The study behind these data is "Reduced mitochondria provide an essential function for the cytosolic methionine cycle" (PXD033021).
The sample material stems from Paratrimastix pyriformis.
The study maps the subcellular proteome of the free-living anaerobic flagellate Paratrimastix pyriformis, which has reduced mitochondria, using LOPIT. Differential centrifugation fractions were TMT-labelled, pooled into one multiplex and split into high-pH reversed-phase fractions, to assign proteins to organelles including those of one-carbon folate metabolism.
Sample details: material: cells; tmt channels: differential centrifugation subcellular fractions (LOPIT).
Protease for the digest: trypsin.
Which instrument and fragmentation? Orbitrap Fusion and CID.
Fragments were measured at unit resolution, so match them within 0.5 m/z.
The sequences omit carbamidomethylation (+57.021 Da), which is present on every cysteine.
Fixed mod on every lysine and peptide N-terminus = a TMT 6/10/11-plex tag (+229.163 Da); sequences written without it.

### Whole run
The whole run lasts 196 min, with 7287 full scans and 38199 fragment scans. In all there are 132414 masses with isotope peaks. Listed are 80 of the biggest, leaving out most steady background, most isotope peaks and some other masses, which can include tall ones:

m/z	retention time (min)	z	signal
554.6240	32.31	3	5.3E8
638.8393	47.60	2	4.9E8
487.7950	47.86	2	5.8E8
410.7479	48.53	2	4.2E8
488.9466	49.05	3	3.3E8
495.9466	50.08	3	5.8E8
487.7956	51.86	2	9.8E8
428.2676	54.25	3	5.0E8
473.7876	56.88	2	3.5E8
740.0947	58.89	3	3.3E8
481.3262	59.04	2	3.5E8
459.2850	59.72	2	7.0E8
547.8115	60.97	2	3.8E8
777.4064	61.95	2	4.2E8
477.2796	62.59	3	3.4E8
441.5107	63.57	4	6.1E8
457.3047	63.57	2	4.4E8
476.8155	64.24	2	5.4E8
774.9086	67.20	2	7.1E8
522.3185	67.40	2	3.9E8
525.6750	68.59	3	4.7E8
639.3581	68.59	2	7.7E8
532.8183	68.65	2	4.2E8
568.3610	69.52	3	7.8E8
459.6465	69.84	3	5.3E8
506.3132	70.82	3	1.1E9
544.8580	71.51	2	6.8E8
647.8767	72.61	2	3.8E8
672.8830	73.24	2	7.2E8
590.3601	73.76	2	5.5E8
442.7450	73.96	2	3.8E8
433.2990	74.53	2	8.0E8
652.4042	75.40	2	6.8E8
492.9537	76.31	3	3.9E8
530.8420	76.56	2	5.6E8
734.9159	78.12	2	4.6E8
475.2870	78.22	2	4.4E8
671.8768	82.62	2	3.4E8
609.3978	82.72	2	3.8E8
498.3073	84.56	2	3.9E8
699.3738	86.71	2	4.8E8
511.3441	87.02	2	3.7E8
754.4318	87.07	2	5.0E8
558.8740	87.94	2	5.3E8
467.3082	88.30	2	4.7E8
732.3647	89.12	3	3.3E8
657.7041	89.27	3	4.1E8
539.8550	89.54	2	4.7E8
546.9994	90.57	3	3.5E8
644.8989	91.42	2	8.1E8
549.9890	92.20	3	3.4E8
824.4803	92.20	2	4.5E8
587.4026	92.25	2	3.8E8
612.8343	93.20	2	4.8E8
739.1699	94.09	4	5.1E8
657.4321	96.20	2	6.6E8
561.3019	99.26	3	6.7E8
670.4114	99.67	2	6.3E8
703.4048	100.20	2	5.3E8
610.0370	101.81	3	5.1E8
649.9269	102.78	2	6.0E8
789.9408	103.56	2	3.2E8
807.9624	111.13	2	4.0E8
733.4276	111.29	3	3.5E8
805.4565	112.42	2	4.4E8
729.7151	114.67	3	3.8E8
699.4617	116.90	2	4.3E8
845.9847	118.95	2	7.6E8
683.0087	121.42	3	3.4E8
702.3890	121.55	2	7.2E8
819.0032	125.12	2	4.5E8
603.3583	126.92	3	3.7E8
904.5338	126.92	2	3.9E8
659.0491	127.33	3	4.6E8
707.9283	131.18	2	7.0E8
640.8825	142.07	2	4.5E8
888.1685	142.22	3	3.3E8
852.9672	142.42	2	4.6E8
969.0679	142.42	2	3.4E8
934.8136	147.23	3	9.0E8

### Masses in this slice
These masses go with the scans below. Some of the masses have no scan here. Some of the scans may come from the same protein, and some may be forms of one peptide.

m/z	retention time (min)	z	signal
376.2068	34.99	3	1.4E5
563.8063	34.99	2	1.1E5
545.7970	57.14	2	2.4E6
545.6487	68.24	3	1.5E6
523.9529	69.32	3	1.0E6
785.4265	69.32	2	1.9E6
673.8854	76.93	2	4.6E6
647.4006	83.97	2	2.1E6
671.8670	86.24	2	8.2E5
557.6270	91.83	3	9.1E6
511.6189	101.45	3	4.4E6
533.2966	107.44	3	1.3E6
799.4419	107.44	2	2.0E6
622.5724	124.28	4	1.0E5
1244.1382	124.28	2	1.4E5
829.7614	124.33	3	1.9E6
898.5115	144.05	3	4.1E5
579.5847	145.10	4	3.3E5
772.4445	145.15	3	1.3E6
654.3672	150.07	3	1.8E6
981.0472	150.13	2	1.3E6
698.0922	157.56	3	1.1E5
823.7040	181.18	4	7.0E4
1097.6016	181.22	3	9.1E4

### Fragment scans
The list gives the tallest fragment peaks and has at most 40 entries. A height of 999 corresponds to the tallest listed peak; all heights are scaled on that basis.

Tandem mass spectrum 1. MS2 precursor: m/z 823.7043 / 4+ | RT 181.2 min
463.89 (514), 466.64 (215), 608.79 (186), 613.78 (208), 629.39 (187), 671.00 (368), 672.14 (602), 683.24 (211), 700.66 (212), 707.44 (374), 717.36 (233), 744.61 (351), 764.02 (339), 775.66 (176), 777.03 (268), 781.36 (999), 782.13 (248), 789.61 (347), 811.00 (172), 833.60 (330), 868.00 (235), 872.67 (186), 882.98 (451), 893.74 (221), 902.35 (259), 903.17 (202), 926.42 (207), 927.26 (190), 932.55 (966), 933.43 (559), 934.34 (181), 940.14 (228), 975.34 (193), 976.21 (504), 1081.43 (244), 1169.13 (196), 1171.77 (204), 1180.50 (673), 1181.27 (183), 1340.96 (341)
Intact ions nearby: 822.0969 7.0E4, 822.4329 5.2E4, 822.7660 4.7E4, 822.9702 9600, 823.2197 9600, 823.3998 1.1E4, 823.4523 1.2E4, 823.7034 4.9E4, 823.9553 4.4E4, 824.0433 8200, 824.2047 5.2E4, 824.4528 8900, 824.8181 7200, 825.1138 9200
Likeliest peptide: NATLFGVPTLVAINYFPTDTPAEIELVR picked at isotope +1
Confidence: 90%
Peak labels: 926.42 -> y8, 463.89 -> y8²⁺, 1340.96 -> y12, 671.00 -> y12²⁺, 744.61 -> y13²⁺, 882.98 -> y15²⁺, 975.34 -> y17²⁺, 1081.43 -> y19²⁺, 1180.50 -> y21²⁺, 833.60 -> b6, 932.55 -> b7, 976.21 -> b16²⁺, 893.74 -> b15-H2O²⁺, 629.39 -> b4 or y5, 933.43 -> b7+i

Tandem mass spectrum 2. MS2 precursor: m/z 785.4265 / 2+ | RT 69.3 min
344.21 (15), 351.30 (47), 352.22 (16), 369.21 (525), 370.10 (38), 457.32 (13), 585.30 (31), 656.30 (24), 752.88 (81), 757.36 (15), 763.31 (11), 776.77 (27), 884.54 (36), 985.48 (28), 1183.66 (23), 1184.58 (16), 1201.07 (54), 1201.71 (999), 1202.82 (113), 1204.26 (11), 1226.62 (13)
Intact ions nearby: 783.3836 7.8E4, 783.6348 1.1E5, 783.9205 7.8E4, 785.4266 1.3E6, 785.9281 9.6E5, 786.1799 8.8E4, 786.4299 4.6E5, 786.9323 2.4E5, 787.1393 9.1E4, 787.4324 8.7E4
Likeliest peptide: NLQAEVTTDPPR
Confidence: 99%
Peak labels: 369.21 -> y3, 1226.62 -> y11, 344.21 -> b1, 457.32 -> b2, 656.30 -> b4, 884.54 -> b6, 1201.71 -> b9, 351.30 -> y3-H2O, 1183.66 -> b9-H2O, 370.10 -> y3+i, 1202.82 -> b9+i

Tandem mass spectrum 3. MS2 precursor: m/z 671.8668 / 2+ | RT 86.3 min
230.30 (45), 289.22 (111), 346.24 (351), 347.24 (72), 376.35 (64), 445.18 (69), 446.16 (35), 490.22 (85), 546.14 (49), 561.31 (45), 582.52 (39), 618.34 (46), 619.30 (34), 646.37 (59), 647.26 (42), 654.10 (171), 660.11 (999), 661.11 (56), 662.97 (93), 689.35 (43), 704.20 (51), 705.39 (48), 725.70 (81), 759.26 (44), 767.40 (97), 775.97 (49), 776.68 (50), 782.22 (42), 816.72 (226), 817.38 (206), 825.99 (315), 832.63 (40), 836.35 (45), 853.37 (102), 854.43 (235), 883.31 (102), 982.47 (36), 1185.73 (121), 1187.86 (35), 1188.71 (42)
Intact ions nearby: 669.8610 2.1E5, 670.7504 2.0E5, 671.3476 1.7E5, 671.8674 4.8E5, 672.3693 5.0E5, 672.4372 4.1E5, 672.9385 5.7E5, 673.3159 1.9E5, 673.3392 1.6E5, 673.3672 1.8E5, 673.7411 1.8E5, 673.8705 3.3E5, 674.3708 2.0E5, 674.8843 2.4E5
Likeliest peptide: MEAQFMK
Confidence: 90%
Peak labels: 376.35 -> y1, 654.10 -> y3, 782.22 -> y4, 853.37 -> y5, 982.47 -> y6, 490.22 -> b2, 561.31 -> b3, 689.35 -> b4, 662.97 -> parent-H2O²⁺

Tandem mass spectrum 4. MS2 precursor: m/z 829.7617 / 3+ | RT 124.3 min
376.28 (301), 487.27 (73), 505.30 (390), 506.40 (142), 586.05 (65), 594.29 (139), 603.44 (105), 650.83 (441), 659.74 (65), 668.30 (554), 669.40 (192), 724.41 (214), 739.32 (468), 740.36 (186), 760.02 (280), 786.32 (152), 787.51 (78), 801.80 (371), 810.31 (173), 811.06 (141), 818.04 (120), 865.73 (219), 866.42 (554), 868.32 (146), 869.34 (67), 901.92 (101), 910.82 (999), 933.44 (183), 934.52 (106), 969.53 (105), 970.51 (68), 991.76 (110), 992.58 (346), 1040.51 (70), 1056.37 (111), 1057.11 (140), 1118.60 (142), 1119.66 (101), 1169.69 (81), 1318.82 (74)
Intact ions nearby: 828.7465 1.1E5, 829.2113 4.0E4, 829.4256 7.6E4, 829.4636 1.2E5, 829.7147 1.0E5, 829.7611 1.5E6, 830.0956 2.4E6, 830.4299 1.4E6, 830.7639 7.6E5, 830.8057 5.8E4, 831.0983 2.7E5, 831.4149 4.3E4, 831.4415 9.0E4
Likeliest peptide: GAEADLFGQSLEATEAYEK
Confidence: 99%
Peak labels: 376.28 -> y1, 505.30 -> y2, 668.30 -> y3, 739.32 -> y4, 868.32 -> y5, 969.53 -> y6, 1040.51 -> y7, 1169.69 -> y8, 786.32 -> b6, 933.44 -> b7, 1118.60 -> b9, 603.44 -> b10²⁺, 1318.82 -> b11, 659.74 -> b11²⁺, 724.41 -> b12²⁺, 760.02 -> b13²⁺, 810.31 -> b14²⁺, 910.82 -> b16²⁺, 594.29 -> b10-H2O²⁺, 650.83 -> b11-H2O²⁺, 901.92 -> b16-H2O²⁺ or b16-NH3²⁺, 991.76 -> b17²⁺ or y16-H2O²⁺, 1056.37 -> b18²⁺ or y17-H2O²⁺, 506.40 -> y2+i, 669.40 -> y3+i, 740.36 -> y4+i, 787.51 -> b6+i, 869.34 -> y5+i, 934.52 -> b7+i, 970.51 -> y6+i, 1119.66 -> b9+i

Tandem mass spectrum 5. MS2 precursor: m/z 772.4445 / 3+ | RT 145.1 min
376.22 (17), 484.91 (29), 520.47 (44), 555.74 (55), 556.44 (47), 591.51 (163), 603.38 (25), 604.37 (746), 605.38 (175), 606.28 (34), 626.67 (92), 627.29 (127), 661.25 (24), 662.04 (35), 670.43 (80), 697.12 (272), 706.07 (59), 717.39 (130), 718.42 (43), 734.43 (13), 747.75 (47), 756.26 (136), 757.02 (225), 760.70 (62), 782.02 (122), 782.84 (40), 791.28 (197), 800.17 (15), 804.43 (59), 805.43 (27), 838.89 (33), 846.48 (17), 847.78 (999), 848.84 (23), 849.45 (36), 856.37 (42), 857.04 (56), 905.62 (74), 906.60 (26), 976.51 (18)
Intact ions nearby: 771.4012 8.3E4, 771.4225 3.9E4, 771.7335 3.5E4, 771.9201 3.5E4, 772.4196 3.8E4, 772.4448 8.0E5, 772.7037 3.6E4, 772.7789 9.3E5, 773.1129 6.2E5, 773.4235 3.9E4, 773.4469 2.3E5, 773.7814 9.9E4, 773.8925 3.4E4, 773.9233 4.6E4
Likeliest peptide: AAAIAQAAAAAAASATSIPMK
Confidence: 90%
Peak labels: 376.22 -> y1, 604.37 -> y3, 717.39 -> y4, 804.43 -> y5, 905.62 -> y6, 976.51 -> y7, 603.38 -> y10²⁺, 556.44 -> b4, 627.29 -> b5, 520.47 -> b10²⁺, 591.51 -> b12²⁺, 626.67 -> b13²⁺, 670.43 -> b14²⁺, 706.07 -> b15²⁺, 756.26 -> b16²⁺, 697.12 -> b15-H2O²⁺, 847.78 -> b18-H2O²⁺, 605.38 -> y3+i, 718.42 -> y4+i, 805.43 -> y5+i, 906.60 -> y6+i

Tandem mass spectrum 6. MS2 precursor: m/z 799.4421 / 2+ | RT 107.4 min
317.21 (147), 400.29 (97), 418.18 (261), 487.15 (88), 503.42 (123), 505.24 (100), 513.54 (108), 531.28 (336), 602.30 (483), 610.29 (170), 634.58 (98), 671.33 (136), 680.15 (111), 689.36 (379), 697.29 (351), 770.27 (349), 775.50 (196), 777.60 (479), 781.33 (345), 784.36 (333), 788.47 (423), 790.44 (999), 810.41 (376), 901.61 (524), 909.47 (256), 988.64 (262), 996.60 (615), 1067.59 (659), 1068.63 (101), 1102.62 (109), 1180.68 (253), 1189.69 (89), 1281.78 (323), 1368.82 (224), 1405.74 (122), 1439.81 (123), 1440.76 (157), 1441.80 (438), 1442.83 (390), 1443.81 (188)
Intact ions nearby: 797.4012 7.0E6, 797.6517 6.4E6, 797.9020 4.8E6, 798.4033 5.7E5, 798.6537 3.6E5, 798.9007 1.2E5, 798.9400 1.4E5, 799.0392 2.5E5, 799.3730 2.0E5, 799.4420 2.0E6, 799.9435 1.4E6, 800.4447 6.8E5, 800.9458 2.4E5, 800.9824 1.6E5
Likeliest peptide: STLASVLSGGSSFR
Confidence: 99%
Peak labels: 610.29 -> y6, 697.29 -> y7, 810.41 -> y8, 909.47 -> y9, 996.60 -> y10, 1067.59 -> y11, 1180.68 -> y12, 1281.78 -> y13, 317.21 -> b1, 418.18 -> b2, 531.28 -> b3, 602.30 -> b4, 689.36 -> b5, 788.47 -> b6, 901.61 -> b7, 988.64 -> b8, 1102.62 -> b10, 1189.69 -> b11, 680.15 -> y7-NH3, 400.29 -> b2-H2O, 671.33 -> b5-H2O, 1405.74 -> b13-H2O, 503.42 -> a3, 790.44 -> parent-H2O²⁺, 1068.63 -> y11+i

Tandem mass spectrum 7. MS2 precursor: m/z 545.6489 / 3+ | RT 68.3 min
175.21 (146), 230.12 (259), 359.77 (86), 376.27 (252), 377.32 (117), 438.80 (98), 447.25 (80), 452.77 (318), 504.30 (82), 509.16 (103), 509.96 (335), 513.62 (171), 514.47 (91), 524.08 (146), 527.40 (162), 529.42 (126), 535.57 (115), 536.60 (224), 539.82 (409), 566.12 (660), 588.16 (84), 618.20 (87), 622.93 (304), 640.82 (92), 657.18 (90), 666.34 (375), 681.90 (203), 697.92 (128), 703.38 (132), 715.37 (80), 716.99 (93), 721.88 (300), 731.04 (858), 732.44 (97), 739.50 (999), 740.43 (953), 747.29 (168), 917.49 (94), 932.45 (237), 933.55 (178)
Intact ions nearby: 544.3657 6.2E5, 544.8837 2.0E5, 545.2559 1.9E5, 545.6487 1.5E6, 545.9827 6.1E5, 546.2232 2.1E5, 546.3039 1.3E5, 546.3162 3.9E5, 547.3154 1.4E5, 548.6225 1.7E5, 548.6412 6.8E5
Likeliest peptide: KMGELNLSER
Confidence: 95%
Peak labels: 175.21 -> y1, 504.30 -> y4, 618.20 -> y5, 917.49 -> y8, 359.77 -> b2²⁺, 452.77 -> b4²⁺, 566.12 -> b6²⁺, 622.93 -> b7²⁺, 666.34 -> b8²⁺, 731.04 -> b9²⁺, 721.88 -> b9-H2O²⁺, 539.82 -> parent-H2O³⁺

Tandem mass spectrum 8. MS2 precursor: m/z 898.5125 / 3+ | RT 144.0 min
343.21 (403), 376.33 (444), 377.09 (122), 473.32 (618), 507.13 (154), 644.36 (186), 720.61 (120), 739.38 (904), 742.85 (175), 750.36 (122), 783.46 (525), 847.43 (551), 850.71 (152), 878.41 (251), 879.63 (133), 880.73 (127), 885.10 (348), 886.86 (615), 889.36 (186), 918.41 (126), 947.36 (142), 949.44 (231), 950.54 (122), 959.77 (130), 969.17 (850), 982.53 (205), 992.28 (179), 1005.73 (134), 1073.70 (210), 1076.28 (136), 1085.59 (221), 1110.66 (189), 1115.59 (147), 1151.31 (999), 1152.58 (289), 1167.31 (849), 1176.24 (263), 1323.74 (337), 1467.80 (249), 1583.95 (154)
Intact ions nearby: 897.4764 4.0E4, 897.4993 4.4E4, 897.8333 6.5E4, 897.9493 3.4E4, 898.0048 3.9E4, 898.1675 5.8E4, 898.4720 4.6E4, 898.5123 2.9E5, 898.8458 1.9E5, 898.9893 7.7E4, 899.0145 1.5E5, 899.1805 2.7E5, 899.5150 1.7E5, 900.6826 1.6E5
Likeliest peptide: LSWAPTGTNLLTVQGSVPVTVPAR
Confidence: 60%
Peak labels: 739.38 -> y7, 982.53 -> y10, 1110.66 -> y11, 742.85 -> b12²⁺, 1583.95 -> b13, 885.10 -> b15²⁺, 1076.28 -> b19²⁺, 1467.80 -> b12-NH3, 783.46 -> b13-H2O²⁺, 847.43 -> b14-H2O²⁺, 969.17 -> b17-H2O²⁺, 343.21 -> y3 or b1, 1167.31 -> b21-H2O²⁺ or y23-H2O²⁺, 1176.24 -> y23²⁺ or b21²⁺

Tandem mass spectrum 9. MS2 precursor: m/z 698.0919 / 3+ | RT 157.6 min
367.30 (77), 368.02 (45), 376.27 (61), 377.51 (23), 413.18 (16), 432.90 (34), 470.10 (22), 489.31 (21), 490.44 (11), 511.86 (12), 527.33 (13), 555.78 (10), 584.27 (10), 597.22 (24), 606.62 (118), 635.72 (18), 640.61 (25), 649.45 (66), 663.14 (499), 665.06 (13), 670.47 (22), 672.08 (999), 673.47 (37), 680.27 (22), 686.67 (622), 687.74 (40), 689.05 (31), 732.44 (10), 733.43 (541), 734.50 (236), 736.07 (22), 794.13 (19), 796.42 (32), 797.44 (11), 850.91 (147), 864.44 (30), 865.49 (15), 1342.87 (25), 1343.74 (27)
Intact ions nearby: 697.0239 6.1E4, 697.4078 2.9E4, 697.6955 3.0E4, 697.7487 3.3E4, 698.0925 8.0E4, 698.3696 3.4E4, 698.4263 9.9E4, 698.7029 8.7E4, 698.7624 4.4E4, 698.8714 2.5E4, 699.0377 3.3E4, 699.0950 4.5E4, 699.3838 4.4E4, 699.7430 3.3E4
Likeliest peptide: no reliable match

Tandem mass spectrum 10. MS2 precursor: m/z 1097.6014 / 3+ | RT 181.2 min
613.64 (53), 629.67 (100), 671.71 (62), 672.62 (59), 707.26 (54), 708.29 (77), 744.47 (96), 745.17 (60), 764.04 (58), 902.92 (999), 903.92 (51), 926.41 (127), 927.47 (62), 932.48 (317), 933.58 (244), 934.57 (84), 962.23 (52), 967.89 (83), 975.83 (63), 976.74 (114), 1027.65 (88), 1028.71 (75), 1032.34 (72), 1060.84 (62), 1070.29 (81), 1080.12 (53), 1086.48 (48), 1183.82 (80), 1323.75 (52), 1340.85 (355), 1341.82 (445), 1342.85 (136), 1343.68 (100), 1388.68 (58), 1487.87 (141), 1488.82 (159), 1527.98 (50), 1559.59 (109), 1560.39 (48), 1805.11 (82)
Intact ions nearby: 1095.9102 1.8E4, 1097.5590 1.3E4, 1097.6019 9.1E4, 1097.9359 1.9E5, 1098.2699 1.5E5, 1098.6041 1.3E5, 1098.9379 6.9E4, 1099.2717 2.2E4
Likeliest peptide: NATLFGVPTLVAINYFPTDTPAEIELVR
Confidence: 90%
Peak labels: 926.41 -> y8, 1027.65 -> y9, 1340.85 -> y12, 1487.87 -> y13, 744.47 -> y13²⁺, 932.48 -> b7, 764.04 -> b13²⁺, 902.92 -> b15²⁺, 629.67 -> y5 or b4, 927.47 -> y8+i, 1488.82 -> y13+i

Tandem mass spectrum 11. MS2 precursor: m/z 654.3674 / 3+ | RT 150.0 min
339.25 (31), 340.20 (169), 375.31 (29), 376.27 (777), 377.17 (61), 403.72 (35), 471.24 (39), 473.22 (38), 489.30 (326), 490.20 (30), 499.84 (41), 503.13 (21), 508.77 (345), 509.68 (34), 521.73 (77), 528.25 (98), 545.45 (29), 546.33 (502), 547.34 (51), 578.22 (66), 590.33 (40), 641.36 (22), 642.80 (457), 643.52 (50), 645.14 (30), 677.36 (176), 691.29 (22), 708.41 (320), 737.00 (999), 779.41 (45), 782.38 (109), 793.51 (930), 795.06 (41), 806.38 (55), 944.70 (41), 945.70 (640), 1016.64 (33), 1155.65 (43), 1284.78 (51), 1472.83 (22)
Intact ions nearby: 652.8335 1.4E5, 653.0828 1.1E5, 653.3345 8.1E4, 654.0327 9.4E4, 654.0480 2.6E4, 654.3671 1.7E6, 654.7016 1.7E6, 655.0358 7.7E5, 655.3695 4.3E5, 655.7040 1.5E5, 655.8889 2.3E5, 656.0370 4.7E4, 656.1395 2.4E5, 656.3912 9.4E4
Likeliest peptide: FEYLYPLEMGIK
Confidence: 99%
Peak labels: 376.27 -> y1, 489.30 -> y2, 546.33 -> y3, 677.36 -> y4, 339.25 -> y4²⁺, 806.38 -> y5, 403.72 -> y5²⁺, 1016.64 -> y7, 508.77 -> y7²⁺, 590.33 -> y8²⁺, 782.38 -> b4, 473.22 -> b5²⁺, 521.73 -> b6²⁺, 1155.65 -> b7, 578.22 -> b7²⁺, 642.80 -> b8²⁺, 708.41 -> b9²⁺, 1472.83 -> b10, 737.00 -> b10²⁺, 793.51 -> b11²⁺, 471.24 -> y2-H2O, 528.25 -> y3-H2O, 499.84 -> y7-H2O²⁺, 641.36 -> a3, 490.20 -> y2+i, 547.34 -> y3+i

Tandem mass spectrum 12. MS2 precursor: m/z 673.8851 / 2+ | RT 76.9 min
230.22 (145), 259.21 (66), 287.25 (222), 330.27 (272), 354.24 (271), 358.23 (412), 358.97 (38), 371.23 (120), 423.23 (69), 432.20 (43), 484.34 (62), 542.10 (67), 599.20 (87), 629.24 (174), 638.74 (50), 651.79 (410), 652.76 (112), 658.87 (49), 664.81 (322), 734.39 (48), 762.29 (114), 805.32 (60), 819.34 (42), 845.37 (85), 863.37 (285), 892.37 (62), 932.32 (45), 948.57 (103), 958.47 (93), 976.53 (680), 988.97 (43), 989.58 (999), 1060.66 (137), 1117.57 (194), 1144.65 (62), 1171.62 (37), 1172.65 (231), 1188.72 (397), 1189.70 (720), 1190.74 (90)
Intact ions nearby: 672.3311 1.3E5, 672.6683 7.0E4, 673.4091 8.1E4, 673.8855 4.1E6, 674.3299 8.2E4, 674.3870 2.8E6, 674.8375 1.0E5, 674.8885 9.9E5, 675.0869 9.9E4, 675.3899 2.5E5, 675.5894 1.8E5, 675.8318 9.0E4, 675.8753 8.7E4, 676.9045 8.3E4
Likeliest peptide: GAPSGYTLPVR
Confidence: 99%
Peak labels: 371.23 -> y3, 484.34 -> y4, 805.32 -> y7, 892.37 -> y8, 989.58 -> y9, 1060.66 -> y10, 287.25 -> b1, 358.23 -> b2, 599.20 -> b5, 762.29 -> b6, 863.37 -> b7, 976.53 -> b8, 1172.65 -> b10, 354.24 -> y3-NH3, 845.37 -> b7-H2O, 958.47 -> b8-H2O, 259.21 -> a1, 330.27 -> a2, 734.39 -> a6, 948.57 -> a8, 1144.65 -> a10, 664.81 -> parent-H2O²⁺

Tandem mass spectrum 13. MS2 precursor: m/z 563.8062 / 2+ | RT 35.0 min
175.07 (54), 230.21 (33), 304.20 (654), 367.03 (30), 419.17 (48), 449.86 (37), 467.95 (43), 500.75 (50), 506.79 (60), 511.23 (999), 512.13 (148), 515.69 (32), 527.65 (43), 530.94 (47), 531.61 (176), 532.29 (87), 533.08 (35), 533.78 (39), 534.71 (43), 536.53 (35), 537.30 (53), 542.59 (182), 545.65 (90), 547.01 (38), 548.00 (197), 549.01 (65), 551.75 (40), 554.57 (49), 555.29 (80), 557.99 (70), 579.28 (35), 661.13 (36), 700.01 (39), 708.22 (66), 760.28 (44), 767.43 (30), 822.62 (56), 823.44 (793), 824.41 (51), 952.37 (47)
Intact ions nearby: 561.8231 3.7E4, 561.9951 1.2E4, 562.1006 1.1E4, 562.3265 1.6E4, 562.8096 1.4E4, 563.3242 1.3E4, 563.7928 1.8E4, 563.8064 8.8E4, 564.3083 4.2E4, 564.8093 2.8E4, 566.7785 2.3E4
Likeliest peptide: HVLEDER
Confidence: 99%
Peak labels: 175.07 -> y1, 304.20 -> y2, 419.17 -> y3, 548.00 -> y4, 661.13 -> y5, 760.28 -> y6, 367.03 -> b1, 579.28 -> b3, 708.22 -> b4, 823.44 -> b5, 952.37 -> b6, 549.01 -> y4+i, 824.41 -> b5+i

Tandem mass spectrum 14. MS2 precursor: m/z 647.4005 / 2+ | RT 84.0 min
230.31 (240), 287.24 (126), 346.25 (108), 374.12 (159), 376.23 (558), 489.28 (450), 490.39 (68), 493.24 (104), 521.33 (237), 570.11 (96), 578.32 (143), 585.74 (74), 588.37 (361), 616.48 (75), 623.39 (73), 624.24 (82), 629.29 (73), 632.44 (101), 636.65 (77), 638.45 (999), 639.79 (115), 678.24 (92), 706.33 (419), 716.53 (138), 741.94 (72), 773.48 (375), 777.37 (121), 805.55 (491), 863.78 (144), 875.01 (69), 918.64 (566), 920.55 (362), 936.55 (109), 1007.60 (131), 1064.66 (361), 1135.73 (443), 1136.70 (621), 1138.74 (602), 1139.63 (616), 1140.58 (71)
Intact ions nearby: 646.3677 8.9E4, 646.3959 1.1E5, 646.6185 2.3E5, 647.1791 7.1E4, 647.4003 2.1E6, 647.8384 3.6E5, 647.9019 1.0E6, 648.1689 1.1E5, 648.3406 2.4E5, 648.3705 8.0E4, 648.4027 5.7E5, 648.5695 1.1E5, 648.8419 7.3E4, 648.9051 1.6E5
Likeliest peptide: GSFGQVLK
Confidence: 99%
Peak labels: 376.23 -> y1, 489.28 -> y2, 588.37 -> y3, 716.53 -> y4, 773.48 -> y5, 920.55 -> y6, 1007.60 -> y7, 287.24 -> b1, 374.12 -> b2, 521.33 -> b3, 578.32 -> b4, 706.33 -> b5, 805.55 -> b6, 918.64 -> b7, 346.25 -> a2, 493.24 -> a3, 777.37 -> a6, 638.45 -> parent-H2O²⁺, 490.39 -> y2+i

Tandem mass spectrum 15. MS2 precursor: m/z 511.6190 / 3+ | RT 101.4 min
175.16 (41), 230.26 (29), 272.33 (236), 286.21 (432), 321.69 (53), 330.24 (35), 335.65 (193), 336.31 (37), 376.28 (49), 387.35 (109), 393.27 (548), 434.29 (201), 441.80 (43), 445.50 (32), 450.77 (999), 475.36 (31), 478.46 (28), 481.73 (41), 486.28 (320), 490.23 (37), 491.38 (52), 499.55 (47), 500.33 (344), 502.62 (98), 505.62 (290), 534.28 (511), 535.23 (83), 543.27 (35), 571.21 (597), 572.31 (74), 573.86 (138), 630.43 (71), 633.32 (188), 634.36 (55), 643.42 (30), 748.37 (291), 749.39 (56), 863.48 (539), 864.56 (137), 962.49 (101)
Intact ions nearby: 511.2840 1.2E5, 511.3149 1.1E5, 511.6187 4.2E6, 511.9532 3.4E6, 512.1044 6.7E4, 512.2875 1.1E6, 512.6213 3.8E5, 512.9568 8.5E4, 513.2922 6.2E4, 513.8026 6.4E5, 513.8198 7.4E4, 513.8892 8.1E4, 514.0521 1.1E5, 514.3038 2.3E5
Likeliest peptide: FGHVDDVFIVR
Confidence: 99%
Peak labels: 175.16 -> y1, 387.35 -> y3, 534.28 -> y4, 633.32 -> y5, 748.37 -> y6, 863.48 -> y7, 962.49 -> y8, 481.73 -> y8²⁺, 434.29 -> b2, 571.21 -> b3, 286.21 -> b3²⁺, 335.65 -> b4²⁺, 393.27 -> b5²⁺, 450.77 -> b6²⁺, 500.33 -> b7²⁺, 573.86 -> b8²⁺, 630.43 -> b9²⁺, 441.80 -> b6-H2O²⁺, 491.38 -> b7-H2O²⁺, 543.27 -> a3, 505.62 -> parent-H2O³⁺, 535.23 -> y4+i, 572.31 -> b3+i, 634.36 -> y5+i, 749.39 -> y6+i, 864.56 -> y7+i

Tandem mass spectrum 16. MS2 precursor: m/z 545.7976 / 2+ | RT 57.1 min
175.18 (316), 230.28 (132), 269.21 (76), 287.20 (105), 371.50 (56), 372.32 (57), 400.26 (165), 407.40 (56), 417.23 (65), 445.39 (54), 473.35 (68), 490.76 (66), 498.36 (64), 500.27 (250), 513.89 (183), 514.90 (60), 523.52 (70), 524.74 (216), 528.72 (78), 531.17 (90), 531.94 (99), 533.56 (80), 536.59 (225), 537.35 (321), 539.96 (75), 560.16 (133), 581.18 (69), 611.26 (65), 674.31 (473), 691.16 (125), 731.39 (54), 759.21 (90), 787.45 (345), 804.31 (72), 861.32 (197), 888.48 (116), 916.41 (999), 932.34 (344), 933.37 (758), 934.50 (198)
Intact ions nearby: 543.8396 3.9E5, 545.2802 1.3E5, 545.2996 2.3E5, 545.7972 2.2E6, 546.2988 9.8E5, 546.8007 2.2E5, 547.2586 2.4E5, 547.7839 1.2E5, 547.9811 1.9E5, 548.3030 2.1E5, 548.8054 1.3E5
Likeliest peptide: GLCNLER
Confidence: 90%
Peak labels: 175.18 -> y1, 417.23 -> y3, 531.17 -> y4, 691.16 -> y5, 804.31 -> y6, 287.20 -> b1, 400.26 -> b2, 560.16 -> b3, 674.31 -> b4, 787.45 -> b5, 916.41 -> b6, 372.32 -> a2, 888.48 -> a6, 536.59 -> parent-H2O²⁺

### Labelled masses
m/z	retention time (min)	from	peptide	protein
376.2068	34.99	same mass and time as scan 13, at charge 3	HVLEDER	Dynein regulatory complex protein 1 (A0ABQ8UGR8)
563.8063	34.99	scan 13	HVLEDER	Dynein regulatory complex protein 1 (A0ABQ8UGR8)
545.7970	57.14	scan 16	GLCNLER	formate--tetrahydrofolate ligase (A0ABQ8ULD5)
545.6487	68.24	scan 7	KMGELNLSER	Iron-sulfur cluster assembly ATPase SufC (A0ABQ8UCB6)
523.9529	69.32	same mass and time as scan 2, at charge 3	NLQAEVTTDPPR	Iron-sulfur cluster assembly ATPase SufC (A0ABQ8UCB6)
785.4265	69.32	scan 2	NLQAEVTTDPPR	Iron-sulfur cluster assembly ATPase SufC (A0ABQ8UCB6)
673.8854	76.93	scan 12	GAPSGYTLPVR	formate--tetrahydrofolate ligase (A0ABQ8ULD5)
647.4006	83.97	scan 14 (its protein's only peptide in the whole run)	GSFGQVLK	dual-specificity kinase (A0ABQ8UVN9) (rests on one peptide)
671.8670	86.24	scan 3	MEAQFMK	Dynein regulatory complex protein 1 (A0ABQ8UGR8)
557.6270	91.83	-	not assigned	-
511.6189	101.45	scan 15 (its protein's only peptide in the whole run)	FGHVDDVFIVR	RRM domain-containing protein (A0ABQ8UEJ0) (rests on one peptide)
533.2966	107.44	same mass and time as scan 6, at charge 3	STLASVLSGGSSFR	Iron-sulfur cluster assembly ATPase SufC (A0ABQ8UCB6)
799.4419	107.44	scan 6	STLASVLSGGSSFR	Iron-sulfur cluster assembly ATPase SufC (A0ABQ8UCB6)
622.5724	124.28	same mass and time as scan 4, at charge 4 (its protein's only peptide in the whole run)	GAEADLFGQSLEATEAYEK	protein-tyrosine-phosphatase (A0ABQ8UDJ4) (rests on one peptide)
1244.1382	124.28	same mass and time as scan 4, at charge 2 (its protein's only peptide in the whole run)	GAEADLFGQSLEATEAYEK	protein-tyrosine-phosphatase (A0ABQ8UDJ4) (rests on one peptide)
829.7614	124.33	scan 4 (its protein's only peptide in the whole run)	GAEADLFGQSLEATEAYEK	protein-tyrosine-phosphatase (A0ABQ8UDJ4) (rests on one peptide)
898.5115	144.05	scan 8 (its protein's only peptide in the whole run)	LSWAPTGTNLLTVQGSVPVTVPAR (uncertain)	Protein HIRA (A0ABQ8USB5), if the peptide is right (rests on one peptide)
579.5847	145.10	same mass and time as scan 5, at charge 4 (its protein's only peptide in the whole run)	AAAIAQAAAAAAASATSIPMK	RNA-binding protein 39 (A0ABQ8UD27) (rests on one peptide)
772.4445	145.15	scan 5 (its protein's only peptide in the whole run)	AAAIAQAAAAAAASATSIPMK	RNA-binding protein 39 (A0ABQ8UD27) (rests on one peptide)
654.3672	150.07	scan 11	FEYLYPLEMGIK	formate--tetrahydrofolate ligase (A0ABQ8ULD5)
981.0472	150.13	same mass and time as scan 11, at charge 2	FEYLYPLEMGIK	formate--tetrahydrofolate ligase (A0ABQ8ULD5)
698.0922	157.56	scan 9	not assigned	-
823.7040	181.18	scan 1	NATLFGVPTLVAINYFPTDTPAEIELVR picked at isotope +1	formate--tetrahydrofolate ligase (A0ABQ8ULD5)
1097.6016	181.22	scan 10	NATLFGVPTLVAINYFPTDTPAEIELVR	formate--tetrahydrofolate ligase (A0ABQ8ULD5)

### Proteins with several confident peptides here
- Scans 1, 10, 11, 12 and 16: 4 peptides of formate--tetrahydrofolate ligase (PAPYR_5119, A0ABQ8ULD5). These scans cover residues 483-489, 493-520, 561-572 and 628-638 of its 684 residues.
- Scans 2, 6 and 7: 3 peptides of Iron-sulfur cluster assembly ATPase SufC (PAPYR_9323, A0ABQ8UCB6). These scans cover residues 12-23, 50-63 and 136-145 of its 295 residues.
- Scans 3 and 13: 2 peptides of Dynein regulatory complex protein 1 (PAPYR_6946, A0ABQ8UGR8). These scans cover residues 48-54 and 165-171 of its 754 residues.